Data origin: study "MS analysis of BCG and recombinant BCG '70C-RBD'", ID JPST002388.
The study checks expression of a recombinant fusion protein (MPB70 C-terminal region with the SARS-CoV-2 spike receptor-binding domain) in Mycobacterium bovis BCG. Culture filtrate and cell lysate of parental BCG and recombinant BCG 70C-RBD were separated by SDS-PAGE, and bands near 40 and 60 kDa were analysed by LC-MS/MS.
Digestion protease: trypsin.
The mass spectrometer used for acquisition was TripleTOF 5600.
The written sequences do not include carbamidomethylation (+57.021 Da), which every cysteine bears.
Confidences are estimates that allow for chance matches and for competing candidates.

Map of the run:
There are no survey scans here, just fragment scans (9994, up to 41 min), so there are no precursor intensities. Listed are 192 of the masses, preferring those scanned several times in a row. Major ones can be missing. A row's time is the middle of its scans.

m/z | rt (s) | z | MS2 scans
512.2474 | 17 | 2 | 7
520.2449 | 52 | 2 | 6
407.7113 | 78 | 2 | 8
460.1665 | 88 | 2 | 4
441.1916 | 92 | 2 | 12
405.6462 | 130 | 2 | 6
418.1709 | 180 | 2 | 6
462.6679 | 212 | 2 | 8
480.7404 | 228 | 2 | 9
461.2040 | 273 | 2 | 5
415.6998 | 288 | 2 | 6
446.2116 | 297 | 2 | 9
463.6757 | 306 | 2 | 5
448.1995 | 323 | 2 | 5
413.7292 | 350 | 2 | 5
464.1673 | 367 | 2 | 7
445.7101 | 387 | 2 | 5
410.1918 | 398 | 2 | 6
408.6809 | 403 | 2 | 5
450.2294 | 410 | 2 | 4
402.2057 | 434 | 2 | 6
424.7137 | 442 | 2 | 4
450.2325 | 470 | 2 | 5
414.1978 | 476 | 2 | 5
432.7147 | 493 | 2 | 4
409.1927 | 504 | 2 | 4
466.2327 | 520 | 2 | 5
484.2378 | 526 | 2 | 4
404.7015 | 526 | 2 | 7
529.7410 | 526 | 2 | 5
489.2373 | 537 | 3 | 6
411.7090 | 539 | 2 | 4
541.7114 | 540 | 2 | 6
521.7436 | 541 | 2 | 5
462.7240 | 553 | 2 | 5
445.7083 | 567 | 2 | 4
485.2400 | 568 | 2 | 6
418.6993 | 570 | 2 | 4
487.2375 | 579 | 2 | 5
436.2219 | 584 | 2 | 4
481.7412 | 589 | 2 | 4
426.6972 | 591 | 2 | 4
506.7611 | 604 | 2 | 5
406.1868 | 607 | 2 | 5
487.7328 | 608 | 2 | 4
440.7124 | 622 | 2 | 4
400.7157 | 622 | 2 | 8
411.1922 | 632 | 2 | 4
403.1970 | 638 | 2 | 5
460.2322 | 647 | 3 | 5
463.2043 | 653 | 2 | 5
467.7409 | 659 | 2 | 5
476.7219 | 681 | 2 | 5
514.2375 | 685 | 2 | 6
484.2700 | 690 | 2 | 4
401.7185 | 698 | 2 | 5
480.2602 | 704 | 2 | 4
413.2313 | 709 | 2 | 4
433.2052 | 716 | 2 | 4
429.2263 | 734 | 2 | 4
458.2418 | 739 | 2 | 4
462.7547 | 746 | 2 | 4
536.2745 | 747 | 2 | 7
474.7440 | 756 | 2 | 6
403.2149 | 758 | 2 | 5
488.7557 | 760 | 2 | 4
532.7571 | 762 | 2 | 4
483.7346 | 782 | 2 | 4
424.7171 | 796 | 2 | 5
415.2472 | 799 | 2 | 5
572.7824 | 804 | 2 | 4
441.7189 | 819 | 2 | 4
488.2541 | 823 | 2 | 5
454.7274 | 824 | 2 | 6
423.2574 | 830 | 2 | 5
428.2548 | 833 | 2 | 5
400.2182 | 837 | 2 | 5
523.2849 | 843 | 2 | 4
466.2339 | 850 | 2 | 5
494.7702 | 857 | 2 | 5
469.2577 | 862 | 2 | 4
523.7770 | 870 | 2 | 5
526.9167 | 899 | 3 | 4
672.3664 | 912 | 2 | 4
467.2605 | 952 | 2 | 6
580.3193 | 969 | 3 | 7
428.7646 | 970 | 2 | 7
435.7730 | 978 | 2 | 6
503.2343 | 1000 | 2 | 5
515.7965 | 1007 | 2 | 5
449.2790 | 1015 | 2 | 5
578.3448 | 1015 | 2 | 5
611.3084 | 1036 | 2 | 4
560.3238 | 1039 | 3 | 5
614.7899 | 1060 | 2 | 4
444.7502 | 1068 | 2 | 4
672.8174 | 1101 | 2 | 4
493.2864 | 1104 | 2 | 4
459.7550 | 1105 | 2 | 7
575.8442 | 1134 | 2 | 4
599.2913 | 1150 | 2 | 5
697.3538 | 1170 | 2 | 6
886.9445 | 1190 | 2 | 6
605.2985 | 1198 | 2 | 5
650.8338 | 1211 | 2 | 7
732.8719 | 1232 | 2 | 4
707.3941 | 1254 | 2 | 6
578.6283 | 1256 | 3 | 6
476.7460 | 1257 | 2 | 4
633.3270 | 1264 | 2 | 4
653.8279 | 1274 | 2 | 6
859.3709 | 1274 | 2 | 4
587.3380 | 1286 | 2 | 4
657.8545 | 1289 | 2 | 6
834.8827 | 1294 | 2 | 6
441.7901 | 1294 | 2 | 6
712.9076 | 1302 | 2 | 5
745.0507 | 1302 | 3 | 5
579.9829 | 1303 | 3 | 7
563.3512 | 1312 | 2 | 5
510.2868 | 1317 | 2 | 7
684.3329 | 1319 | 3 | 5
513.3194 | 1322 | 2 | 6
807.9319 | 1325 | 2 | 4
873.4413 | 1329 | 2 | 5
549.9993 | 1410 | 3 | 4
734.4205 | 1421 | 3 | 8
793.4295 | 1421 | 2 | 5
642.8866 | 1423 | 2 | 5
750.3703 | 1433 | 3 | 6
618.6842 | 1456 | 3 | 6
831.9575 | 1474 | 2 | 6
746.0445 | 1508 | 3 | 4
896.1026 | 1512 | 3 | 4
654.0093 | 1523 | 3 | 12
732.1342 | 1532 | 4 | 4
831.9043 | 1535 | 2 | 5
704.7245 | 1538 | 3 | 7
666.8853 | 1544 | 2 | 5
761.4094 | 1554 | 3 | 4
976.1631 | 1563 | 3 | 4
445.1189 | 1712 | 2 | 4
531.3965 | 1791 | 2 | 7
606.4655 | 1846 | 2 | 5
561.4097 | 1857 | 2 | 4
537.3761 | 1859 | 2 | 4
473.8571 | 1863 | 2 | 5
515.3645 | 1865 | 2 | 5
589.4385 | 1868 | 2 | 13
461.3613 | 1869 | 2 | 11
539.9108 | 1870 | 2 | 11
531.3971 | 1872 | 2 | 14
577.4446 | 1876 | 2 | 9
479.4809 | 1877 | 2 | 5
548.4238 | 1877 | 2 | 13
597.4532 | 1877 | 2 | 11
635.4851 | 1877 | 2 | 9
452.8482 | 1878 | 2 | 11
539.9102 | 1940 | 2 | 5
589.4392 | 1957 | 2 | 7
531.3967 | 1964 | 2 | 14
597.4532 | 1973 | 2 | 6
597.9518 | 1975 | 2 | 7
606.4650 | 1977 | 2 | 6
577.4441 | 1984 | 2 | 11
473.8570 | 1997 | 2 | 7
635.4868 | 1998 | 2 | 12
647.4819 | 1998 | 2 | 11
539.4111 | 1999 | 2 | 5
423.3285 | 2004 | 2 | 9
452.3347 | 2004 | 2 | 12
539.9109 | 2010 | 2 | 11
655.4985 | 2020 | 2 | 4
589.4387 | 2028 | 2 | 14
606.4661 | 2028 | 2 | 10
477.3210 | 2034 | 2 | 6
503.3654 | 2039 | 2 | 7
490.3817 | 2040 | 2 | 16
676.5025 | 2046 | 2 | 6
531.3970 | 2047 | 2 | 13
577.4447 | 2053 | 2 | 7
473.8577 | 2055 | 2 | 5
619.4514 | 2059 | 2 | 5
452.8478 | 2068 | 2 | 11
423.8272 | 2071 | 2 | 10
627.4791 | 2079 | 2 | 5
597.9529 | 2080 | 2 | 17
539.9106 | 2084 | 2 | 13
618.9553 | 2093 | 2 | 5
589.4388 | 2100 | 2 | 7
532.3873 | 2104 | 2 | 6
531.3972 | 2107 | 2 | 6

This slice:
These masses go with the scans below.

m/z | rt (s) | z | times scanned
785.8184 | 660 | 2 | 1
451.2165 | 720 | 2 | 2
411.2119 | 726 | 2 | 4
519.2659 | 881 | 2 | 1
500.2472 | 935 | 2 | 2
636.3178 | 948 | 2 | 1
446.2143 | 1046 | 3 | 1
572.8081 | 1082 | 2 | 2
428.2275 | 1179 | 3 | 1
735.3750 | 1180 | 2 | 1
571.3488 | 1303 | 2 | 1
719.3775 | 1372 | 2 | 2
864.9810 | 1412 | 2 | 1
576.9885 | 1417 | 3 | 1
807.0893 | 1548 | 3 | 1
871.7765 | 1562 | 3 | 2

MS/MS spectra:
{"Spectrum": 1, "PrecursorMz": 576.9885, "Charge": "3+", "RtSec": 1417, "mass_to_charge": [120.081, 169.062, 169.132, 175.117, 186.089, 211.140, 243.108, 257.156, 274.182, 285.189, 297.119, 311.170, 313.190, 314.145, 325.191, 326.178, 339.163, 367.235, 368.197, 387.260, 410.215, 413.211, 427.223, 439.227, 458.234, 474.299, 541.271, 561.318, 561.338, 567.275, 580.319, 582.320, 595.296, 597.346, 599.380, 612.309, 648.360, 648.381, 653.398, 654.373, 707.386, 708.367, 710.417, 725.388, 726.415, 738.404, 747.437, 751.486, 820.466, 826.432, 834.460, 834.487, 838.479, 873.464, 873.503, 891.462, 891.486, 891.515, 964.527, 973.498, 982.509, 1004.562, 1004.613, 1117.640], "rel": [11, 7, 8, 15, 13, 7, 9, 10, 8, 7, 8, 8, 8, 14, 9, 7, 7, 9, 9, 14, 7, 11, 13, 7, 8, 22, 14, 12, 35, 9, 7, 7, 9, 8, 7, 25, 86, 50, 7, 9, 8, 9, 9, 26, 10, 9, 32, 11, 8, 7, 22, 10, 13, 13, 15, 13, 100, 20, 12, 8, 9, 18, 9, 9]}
Peptide call: GQGAVAGALLGSVSSSLVR
Confidence: 0.99
Alternatives: nothing close
Fragment annotation:
y1	175.117
y2	274.182
y3	387.260
y4	474.299
y5	561.338
y6	648.360
y7	747.437
y8	834.460
y9	891.486
y10	1004.562
y11	1117.640
b2	186.089
b3	243.108
b4	314.145
b5	413.211
b7	541.271
b8	612.309
b9	725.388
b10	838.479
b12	982.509
y2-NH3	257.156
y9-H2O	873.464
b2-NH3	169.062
b4-NH3	297.119
b8-NH3	595.296
b9-H2O	707.386
b9-NH3	708.367
b10-H2O	820.466
b12-H2O	964.527
internal-AGAL	313.190

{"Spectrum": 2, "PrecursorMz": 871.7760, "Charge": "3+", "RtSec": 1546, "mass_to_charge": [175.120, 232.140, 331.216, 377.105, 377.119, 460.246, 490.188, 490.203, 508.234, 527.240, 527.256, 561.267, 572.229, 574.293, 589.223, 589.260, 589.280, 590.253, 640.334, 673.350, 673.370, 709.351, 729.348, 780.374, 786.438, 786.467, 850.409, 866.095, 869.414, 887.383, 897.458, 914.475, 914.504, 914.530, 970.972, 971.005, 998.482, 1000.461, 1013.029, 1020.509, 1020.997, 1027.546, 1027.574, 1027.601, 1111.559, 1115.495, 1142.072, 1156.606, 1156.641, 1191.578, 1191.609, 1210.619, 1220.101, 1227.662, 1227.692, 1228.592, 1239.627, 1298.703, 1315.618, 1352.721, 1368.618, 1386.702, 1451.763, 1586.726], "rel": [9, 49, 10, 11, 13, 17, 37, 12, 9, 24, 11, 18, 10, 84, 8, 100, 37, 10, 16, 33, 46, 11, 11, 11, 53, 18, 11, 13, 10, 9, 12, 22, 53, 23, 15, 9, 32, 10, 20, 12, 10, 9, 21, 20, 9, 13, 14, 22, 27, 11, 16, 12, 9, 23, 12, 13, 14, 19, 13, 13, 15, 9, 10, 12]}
Peptide call: NM[Oxidation]DLVPSNIDLSAAEIQLVNEVGR
Confidence: 0.99
Alternatives: nothing close
Fragment annotation:
y1	175.120
y2	232.140
y3	331.216
y4	460.246
y5	574.293
y6	673.370
y7	786.438
y8	914.504
y9	1027.601
y10	1156.641
y11	1227.662
y12	1298.703
y19 2+	1013.029
b3	377.119
b4	490.203
b5	589.260
b8	887.383
b9	1000.461
b10	1115.495
b11	1228.592
b12	1315.618
b13	1386.702
b15	1586.726
y8-NH3	897.458
b5-NH3	572.229
b7-CH4SO	709.351
b8-H2O	869.414
b11-H2O	1210.619
b13-H2O	1368.618
a5	561.267
parent-NH3 3+	866.095
internal-PSNID	527.240
internal-PSNIDL	640.334
b5 iso1	590.253

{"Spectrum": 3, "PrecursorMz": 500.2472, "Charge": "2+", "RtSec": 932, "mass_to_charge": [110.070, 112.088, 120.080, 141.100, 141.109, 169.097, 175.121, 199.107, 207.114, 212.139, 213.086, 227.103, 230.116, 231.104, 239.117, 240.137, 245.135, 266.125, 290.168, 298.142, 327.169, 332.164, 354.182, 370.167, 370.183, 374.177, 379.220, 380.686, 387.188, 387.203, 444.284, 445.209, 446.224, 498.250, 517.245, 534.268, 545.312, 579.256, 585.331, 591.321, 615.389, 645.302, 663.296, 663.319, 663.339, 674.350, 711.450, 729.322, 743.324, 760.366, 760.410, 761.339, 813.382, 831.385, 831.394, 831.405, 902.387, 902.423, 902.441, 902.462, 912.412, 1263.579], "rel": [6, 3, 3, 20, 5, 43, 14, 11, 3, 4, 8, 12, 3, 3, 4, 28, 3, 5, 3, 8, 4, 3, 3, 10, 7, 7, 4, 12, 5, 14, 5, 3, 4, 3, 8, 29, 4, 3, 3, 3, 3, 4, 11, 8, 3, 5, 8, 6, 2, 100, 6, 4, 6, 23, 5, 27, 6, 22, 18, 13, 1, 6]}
Peptide call: PAAPEFPDR
Confidence: 0.99
Alternatives: nothing close
Fragment annotation:
y1	175.121
y3	387.203
y4	534.268
y5	663.319
y5 2+	332.164
y6	760.366
y6 2+	380.686
y7	831.394
y8	902.441
b2	169.097
b3	240.137
y3-NH3	370.167
y4-NH3	517.245
y5-H2O	645.302
y6-NH3	743.324
y7-H2O	813.382
a2	141.100
a3	212.139
internal-PE-CO	199.107
internal-PD	213.086
internal-PE	227.103
internal-APE	298.142
internal-PEF	374.177
internal-APEF	445.209
imm(R-NH3)	112.088
imm(F)	120.080

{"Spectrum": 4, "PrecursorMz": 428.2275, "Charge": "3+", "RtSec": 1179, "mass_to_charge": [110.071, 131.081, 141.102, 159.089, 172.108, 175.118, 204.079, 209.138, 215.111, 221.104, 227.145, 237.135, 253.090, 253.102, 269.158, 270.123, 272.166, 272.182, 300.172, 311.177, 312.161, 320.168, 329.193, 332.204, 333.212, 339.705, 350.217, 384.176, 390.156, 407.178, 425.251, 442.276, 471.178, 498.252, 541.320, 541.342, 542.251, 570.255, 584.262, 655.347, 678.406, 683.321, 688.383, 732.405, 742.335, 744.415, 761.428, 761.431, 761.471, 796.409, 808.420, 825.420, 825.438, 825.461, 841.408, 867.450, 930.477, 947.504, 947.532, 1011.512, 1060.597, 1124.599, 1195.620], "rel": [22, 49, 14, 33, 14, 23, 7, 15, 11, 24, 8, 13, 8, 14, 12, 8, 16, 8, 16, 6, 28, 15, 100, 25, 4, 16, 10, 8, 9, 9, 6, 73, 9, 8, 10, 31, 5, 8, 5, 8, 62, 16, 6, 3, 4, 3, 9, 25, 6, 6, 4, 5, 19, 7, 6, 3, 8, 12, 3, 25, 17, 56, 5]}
Peptide call: SALWM[Oxidation]HVIPGR
Confidence: 0.99
Alternatives: nothing close
Fragment annotation:
y1	175.118
y3	329.193
y4	442.276
y5	541.342
y6	678.406
y6 2+	339.705
y7	825.438
y8	1011.512
y9	1124.599
y10	1195.620
b3	272.166
b6	742.335
b7	841.408
y2-NH3	215.111
y3-H2O	311.177
y3-NH3	312.161
y4-NH3	425.251
y7-CH4SO	761.431
y7-NH3	808.420
y9-CH4SO	1060.597
a2	131.081
internal-HV-CO	209.138
internal-HV	237.135
internal-LW	300.172
internal-HVI	350.217
internal-WM[Oxidation]H	471.178
internal-WM[Oxidation]HV	570.255
internal-LWM[Oxidation]H	584.262
imm(H)	110.071

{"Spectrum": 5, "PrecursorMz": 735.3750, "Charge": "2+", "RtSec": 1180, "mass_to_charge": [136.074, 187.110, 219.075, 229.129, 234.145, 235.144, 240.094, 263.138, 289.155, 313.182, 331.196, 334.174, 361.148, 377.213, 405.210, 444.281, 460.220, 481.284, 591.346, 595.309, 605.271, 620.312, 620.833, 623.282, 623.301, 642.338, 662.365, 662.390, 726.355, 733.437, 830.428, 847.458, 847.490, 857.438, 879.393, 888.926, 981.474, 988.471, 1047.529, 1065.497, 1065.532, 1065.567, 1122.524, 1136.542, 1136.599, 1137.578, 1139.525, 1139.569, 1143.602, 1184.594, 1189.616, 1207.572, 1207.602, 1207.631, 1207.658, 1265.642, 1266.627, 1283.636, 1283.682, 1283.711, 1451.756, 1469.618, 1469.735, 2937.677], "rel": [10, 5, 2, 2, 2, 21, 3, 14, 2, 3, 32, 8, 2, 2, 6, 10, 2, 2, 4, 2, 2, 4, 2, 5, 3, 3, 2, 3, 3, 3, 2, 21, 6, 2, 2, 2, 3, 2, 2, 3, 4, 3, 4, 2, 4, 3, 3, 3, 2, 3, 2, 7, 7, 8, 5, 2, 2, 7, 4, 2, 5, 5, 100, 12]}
Peptide call: YVAAW[Dioxidation]NAAFLPSK
Confidence: 0.90
Alternatives: nothing close
Fragment annotation:
y2	234.145
y3	331.196
y4	444.281
y5	591.346
y6	662.390
y7	733.437
y8	847.458
y9	1065.532
y11	1207.602
b2	263.138
b3	334.174
b4	405.210
b5	623.282
b8	879.393
b10	1139.569
y3-H2O	313.182
y8-NH3	830.428
y9-H2O	1047.529
y11-H2O	1189.616
y11-H2O 2+	595.309
b5-H2O	605.271
b10-NH3	1122.524
a2	235.144
a4	377.213
parent-H2O 2+	726.355
parent	1469.735
internal-AAW[Dioxidation]	361.148
internal-VAAW[Dioxidation]	460.220
imm(Y)	136.074

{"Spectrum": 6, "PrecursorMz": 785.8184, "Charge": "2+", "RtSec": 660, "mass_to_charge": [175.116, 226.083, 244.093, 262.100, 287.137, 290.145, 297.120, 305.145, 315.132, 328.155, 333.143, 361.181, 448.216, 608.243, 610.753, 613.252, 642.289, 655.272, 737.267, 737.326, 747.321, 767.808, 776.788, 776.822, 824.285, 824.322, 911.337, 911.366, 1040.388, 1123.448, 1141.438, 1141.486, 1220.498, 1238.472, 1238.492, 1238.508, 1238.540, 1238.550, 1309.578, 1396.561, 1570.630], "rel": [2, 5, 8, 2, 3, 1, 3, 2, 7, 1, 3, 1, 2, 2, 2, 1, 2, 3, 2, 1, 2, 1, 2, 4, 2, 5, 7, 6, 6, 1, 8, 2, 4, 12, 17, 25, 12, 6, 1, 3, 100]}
Peptide call: SSSAPTESSECSADR
Confidence: 0.99
Alternatives: nothing close
Fragment annotation:
y1	175.116
y2	290.145
y3	361.181
y4	448.216
y5	608.243
y6	737.267
y7	824.322
y8	911.366
y9	1040.388
y10	1141.438
y11	1238.492
y12	1309.578
y12 2+	655.272
b3	262.100
b4	333.143
b8	747.321
b11	1123.448
b14	1396.561
y11-H2O	1220.498
y11-H2O 2+	610.753
b3-H2O	244.093
b4-H2O	315.132
b7-H2O	642.289
a4	305.145
parent-H2O 2+	776.822
parent	1570.630
internal-PTE	328.155

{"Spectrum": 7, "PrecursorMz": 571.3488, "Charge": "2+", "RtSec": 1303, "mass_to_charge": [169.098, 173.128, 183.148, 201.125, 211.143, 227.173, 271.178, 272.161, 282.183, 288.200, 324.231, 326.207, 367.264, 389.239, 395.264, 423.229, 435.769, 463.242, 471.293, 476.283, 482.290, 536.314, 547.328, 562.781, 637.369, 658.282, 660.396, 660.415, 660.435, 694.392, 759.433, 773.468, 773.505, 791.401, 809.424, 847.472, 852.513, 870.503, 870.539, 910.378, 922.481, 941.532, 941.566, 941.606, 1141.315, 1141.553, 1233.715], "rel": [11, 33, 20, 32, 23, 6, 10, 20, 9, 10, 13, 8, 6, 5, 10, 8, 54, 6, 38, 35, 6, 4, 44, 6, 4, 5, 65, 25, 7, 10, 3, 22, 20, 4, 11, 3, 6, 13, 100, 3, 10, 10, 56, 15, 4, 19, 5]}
Peptide call: SIAPLLASTIR
Confidence: 0.99
Alternatives: nothing close
Fragment annotation:
y2	288.200
y3	389.239
y4	476.283
y5	547.328
y6	660.396
y7	773.505
y8	870.539
y8 2+	435.769
y9	941.566
y9 2+	471.293
b2	201.125
b3	272.161
b5	482.290
y2-NH3	271.178
y8-H2O	852.513
a2	173.128
internal-AP	169.098
internal-PL-CO	183.148
internal-PL	211.143
internal-LL	227.173
internal-IAP	282.183
internal-PLL	324.231
internal-IAPL	395.264

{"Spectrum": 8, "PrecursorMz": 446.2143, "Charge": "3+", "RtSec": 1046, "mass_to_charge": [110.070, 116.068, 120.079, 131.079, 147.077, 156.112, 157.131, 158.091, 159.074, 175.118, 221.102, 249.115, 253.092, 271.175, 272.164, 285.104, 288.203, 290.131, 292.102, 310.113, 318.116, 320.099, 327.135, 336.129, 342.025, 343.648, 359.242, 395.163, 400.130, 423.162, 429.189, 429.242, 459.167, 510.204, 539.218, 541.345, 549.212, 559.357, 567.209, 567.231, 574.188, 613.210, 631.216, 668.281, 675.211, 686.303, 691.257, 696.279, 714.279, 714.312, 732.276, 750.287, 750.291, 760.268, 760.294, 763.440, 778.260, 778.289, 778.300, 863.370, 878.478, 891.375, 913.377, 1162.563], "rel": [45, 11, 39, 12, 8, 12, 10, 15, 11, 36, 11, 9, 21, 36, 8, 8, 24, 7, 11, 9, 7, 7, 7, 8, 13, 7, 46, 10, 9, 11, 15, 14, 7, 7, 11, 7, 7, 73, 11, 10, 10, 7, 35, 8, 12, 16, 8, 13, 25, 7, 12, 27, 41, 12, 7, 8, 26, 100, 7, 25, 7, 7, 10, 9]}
Peptide call: SSM[Oxidation]HDGFISALR
Confidence: 0.99
Alternatives: nothing close
Fragment annotation:
y1	175.118
y2	288.203
y3	359.242
y5	559.357
y7	763.440
y8	878.478
b4	459.167
b5	574.188
b6	631.216
b7	778.289
b8	891.375
y1-NH3	158.091
y2-NH3	271.175
y4-NH3	429.242
y5-H2O	541.345
b4-CH4SO	395.163
b6-CH4SO	567.209
b6-H2O	613.210
b7-CH4SO	714.279
b7-H2O	760.268
a2	147.077
a7	750.291
a8	863.370
internal-SA-CO	131.079
internal-SA	159.074
internal-HD	253.092
internal-ISA	272.164
internal-M[Oxidation]H	285.104
internal-HDG	310.113
internal-M[Oxidation]HD	400.130
imm(H)	110.070
imm(F)	120.079

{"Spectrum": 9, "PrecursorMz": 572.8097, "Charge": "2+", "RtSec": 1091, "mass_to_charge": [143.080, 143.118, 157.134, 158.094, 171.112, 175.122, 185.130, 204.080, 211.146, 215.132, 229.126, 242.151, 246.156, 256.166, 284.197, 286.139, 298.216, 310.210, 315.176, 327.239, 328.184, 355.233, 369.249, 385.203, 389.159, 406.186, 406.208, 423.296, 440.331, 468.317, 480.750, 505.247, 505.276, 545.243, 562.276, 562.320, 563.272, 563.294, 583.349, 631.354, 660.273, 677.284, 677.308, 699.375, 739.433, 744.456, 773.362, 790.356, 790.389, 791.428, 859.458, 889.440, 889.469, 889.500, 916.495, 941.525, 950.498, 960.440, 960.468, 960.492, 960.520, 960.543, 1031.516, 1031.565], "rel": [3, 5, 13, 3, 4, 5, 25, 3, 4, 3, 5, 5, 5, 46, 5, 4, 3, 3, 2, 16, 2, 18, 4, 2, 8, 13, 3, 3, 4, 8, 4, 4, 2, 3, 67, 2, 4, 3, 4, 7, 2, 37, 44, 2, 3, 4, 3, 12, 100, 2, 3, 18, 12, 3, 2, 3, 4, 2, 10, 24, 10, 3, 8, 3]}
Peptide call: LAAVLDGVCAR
Confidence: 0.99
Alternatives: nothing close
Fragment annotation:
y1	175.122
y2	246.156
y3	406.186
y4	505.247
y5	562.276
y6	677.308
y7	790.389
y8	889.469
y9	960.492
y9 2+	480.750
y10	1031.516
b2	185.130
b3	256.166
b4	355.233
b5	468.317
b6	583.349
b8	739.433
y1-NH3	158.094
y2-NH3	229.126
y3-NH3	389.159
y5-NH3	545.243
y6-NH3	660.273
y7-NH3	773.362
a2	157.134
a4	327.239
internal-AA	143.080
internal-AV-CO	143.118
internal-AV	171.112
internal-AAV	242.151
internal-AVL	284.197
internal-LDG	286.139
internal-VLD	328.184
internal-VLDG	385.203
y5 iso1	563.272

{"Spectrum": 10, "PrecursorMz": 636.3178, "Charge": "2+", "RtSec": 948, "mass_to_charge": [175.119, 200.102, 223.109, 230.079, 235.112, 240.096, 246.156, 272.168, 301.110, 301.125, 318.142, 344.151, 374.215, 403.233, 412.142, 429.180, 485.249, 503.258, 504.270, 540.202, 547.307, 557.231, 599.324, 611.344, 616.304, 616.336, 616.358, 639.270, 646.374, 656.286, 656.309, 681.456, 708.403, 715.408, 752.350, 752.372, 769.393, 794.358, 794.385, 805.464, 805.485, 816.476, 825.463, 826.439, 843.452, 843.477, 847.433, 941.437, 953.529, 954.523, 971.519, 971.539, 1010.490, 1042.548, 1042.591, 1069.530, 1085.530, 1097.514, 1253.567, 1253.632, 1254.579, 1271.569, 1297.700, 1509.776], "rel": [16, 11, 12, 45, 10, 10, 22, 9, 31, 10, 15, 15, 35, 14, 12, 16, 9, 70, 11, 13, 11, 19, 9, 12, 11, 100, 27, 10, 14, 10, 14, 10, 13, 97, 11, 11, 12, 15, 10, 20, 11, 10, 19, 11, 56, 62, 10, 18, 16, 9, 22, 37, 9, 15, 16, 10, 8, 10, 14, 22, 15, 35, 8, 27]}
Peptide call: DNAQQVIEQAR
Confidence: 0.99
Alternatives: nothing close
Fragment annotation:
y1	175.119
y2	246.156
y3	374.215
y4	503.258
y5	616.336
y6	715.408
y7	843.477
y8	971.519
y9	1042.548
b2	230.079
b3	301.110
b4	429.180
b5	557.231
b6	656.309
b7	769.393
b10	1097.514
y4-H2O	485.249
y5-NH3	599.324
y7-H2O	825.463
y7-NH3	826.439
y8-H2O	953.529
y8-NH3	954.523
b4-NH3	412.142
b5-NH3	540.202
b6-NH3	639.270
b7-NH3	752.350
a10	1069.530
internal-AQ	200.102

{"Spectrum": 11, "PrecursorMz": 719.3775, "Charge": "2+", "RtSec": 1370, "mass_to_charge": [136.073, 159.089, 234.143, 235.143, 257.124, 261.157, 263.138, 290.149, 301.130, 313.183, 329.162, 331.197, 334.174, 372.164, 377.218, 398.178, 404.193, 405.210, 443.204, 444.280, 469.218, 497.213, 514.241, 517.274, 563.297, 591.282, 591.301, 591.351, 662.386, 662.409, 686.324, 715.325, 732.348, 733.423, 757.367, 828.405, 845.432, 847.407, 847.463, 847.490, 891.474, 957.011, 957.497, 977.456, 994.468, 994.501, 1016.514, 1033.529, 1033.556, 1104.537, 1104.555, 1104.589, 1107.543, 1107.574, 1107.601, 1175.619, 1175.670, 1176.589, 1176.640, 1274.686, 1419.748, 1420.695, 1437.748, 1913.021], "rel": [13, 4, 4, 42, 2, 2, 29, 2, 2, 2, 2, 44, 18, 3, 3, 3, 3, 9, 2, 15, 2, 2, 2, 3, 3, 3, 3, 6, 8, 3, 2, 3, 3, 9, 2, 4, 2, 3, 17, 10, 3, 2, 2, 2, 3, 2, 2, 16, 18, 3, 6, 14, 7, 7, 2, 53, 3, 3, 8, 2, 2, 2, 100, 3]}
Against scan 5, this peptide measures about 31.99 Da lighter. The peaks in common include scan 5's b4, y2, y3, y4, y5, y6, y7 and y8. Moved by the same mass: scan 5's b5 to 591.301, b8 to 847.407, b10 to 1107.574, y9 to 1033.556, y11 to 1175.619.
Peptide call: YVAAWNAAFLPSK
Confidence: 0.99
Alternatives: nothing close
Fragment annotation:
y2	234.143
y3	331.197
y4	444.280
y5	591.351
y6	662.386
y7	733.423
y8	847.463
y9	1033.556
y9 2+	517.274
y10	1104.589
y11	1175.619
y12	1274.686
b2	263.138
b3	334.174
b4	405.210
b5	591.301
b8	847.407
b9	994.468
b10	1107.574
y3-H2O	313.183
y9-NH3	1016.514
b9-NH3	977.456
a2	235.143
a4	377.218
a5	563.297
parent	1437.748
internal-NAA	257.124
internal-FL	261.157
internal-AAF	290.149
internal-WN	301.130
internal-AAW	329.162
internal-AWN	372.164
internal-NAAF	404.193
internal-AAWN	443.204
imm(Y)	136.073
imm(W)	159.089
y11 iso1	1176.640

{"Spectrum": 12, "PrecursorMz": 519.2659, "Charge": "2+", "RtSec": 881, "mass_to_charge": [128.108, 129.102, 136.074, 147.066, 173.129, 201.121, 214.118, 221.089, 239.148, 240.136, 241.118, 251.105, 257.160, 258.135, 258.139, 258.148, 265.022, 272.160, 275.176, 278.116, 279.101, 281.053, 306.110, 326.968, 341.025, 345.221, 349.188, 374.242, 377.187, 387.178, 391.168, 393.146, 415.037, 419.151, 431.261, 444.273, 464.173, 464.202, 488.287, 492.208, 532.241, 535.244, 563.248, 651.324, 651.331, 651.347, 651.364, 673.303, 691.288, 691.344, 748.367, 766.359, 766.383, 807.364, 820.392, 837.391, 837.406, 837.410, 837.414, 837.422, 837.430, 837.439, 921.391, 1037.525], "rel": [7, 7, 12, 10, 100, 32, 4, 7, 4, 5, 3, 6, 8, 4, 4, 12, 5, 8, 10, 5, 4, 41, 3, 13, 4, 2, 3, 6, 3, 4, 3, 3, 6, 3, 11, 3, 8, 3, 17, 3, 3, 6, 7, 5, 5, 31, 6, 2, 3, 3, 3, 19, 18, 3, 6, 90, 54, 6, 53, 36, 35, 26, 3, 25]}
Peptide call: SIADYGGVQK
Confidence: 0.99
Alternatives: nothing close
Fragment annotation:
y2	275.176
y3	374.242
y4	431.261
y5	488.287
y6	651.347
y7	766.383
y8	837.410
b2	201.121
b3	272.160
b4	387.178
y1-H2O	129.102
y2-H2O	257.160
y2-NH3	258.148
y7-H2O	748.367
y8-NH3	820.392
b5-H2O	532.241
a2	173.129
parent	1037.525
internal-GGV	214.118
internal-YGG	278.116
internal-YGGV	377.187
internal-DYGG	393.146
imm(Y)	136.074

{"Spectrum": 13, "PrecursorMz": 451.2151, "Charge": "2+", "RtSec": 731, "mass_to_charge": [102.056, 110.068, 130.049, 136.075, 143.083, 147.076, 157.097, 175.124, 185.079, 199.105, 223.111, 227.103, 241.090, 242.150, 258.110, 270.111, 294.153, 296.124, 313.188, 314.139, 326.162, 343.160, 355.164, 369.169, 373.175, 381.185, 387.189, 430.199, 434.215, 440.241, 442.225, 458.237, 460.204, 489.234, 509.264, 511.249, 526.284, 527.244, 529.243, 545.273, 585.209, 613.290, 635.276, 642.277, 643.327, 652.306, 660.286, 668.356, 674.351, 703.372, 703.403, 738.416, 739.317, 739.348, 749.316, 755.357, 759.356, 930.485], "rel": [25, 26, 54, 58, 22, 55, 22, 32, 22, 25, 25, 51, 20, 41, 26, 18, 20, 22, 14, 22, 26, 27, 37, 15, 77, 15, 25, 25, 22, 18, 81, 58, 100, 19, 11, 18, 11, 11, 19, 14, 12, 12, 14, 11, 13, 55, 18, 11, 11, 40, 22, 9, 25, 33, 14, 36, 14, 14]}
Peptide call: AAVAESPEQ
Confidence: 0.99
Alternatives: nothing close
Fragment annotation:
y1	147.076
y3	373.175
y4	460.204
y6	660.286
y7	759.356
b2	143.083
b3	242.150
b4	313.188
b5	442.225
b8	755.357
y1-NH3	130.049
y2-H2O	258.110
y3-H2O	355.164
y6-H2O	642.277
b6-H2O	511.249
internal-ESP-H2O	296.124
internal-ESP	314.139
internal-VAES	387.189
imm(E)	102.056

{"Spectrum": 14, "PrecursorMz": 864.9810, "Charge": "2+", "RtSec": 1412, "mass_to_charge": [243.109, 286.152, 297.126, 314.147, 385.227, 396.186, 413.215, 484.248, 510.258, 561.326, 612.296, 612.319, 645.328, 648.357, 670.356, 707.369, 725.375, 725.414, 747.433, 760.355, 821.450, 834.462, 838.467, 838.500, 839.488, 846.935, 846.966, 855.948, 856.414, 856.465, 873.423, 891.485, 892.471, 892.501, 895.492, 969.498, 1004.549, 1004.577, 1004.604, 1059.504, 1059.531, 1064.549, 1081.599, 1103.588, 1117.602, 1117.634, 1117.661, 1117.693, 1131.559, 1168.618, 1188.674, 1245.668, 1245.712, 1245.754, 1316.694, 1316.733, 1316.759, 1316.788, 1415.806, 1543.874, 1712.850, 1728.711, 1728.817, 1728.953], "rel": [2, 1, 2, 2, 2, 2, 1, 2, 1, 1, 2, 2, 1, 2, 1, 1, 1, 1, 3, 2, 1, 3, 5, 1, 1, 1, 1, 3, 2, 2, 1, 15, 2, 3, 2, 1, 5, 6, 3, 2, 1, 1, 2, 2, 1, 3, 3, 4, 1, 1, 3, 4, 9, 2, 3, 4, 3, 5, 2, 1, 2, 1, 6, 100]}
Same neutral mass as scan 1, in a different charge state and at about the same time. Shared peaks include scan 1's b10, y5, y6, y7, y8, y9, y10 and y11.
Peptide call: GQGAVAGALLGSVSSSLVR
Confidence: 0.99
Alternatives: nothing close
Fragment annotation:
y5	561.326
y6	648.357
y7	747.433
y8	834.462
y9	891.485
y10	1004.577
y11	1117.661
y12	1188.674
y13	1245.712
y14	1316.759
y15	1415.806
y17	1543.874
b3	243.109
b4	314.147
b5	413.215
b6	484.248
b8	612.319
b9	725.375
b10	838.467
b11	895.492
b13	1081.599
b14	1168.618
b4-NH3	297.126
b5-NH3	396.186
b9-H2O	707.369
b10-NH3	821.450
b13-NH3	1064.549
a4	286.152
parent-H2O 2+	855.948
parent-NH3 2+	856.465
parent	1728.953
y9 iso1	892.501
Likely co-fragmented peptide: LADADLAWLDGDQLGR [z=2] - y6 645.328, y7 760.355, b8 856.414, b9 969.498, y9 1059.504

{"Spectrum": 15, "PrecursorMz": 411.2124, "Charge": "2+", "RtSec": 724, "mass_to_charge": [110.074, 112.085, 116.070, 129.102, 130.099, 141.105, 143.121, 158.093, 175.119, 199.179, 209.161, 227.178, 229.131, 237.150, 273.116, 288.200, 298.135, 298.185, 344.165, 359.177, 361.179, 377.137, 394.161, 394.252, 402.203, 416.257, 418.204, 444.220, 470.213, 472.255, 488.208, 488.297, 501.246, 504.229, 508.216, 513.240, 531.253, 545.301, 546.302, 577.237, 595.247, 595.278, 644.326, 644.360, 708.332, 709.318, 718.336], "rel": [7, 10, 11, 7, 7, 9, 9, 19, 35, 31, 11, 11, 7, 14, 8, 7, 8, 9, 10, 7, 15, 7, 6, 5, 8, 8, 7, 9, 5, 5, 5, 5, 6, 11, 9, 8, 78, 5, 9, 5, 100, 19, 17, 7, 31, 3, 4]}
Peptide call: LLSM[Oxidation]ADR
Confidence: 0.99
Alternatives: nothing close
Fragment annotation:
y1	175.119
y3	361.179
y4	508.216
y5	595.247
y5 2+	298.135
y6	708.332
b2	227.178
y1-NH3	158.093
y2-NH3	273.116
y4-CH4SO	444.220
y5-CH4SO	531.253
y5-H2O	577.237
y6-CH4SO	644.326
b2-H2O	209.161
a2	199.179
parent-H2O 2+	402.203
imm(R-NH3)	112.085

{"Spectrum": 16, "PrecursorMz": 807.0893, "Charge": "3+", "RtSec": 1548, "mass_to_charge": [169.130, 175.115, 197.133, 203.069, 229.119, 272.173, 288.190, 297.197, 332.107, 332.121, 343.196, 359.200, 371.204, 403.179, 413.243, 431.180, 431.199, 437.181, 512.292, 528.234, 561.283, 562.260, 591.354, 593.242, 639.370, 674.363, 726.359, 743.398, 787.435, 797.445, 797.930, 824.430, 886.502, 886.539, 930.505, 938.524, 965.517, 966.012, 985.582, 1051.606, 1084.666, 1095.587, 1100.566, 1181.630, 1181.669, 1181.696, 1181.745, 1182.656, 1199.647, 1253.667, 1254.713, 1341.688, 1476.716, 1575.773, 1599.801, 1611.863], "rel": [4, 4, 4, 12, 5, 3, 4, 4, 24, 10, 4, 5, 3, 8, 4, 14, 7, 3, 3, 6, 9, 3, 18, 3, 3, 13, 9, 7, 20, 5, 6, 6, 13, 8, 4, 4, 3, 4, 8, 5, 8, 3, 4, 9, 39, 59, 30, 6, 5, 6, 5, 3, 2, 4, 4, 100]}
Peptide call: unassigned

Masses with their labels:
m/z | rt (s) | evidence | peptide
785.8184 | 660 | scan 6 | SSSAPTESSECSADR
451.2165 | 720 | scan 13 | AAVAESPEQ
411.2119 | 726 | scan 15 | LLSM[Oxidation]ADR
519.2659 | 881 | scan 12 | SIADYGGVQK
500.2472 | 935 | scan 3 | PAAPEFPDR
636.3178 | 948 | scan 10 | DNAQQVIEQAR
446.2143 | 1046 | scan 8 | SSM[Oxidation]HDGFISALR
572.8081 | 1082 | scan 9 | LAAVLDGVCAR
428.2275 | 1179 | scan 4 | SALWM[Oxidation]HVIPGR
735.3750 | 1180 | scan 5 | YVAAW[Dioxidation]NAAFLPSK
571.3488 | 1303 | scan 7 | SIAPLLASTIR
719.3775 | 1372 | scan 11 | YVAAWNAAFLPSK
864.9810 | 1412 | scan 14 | GQGAVAGALLGSVSSSLVR
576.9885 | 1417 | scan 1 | GQGAVAGALLGSVSSSLVR
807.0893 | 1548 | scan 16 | unlabelled
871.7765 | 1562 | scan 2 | NM[Oxidation]DLVPSNIDLSAAEIQLVNEVGR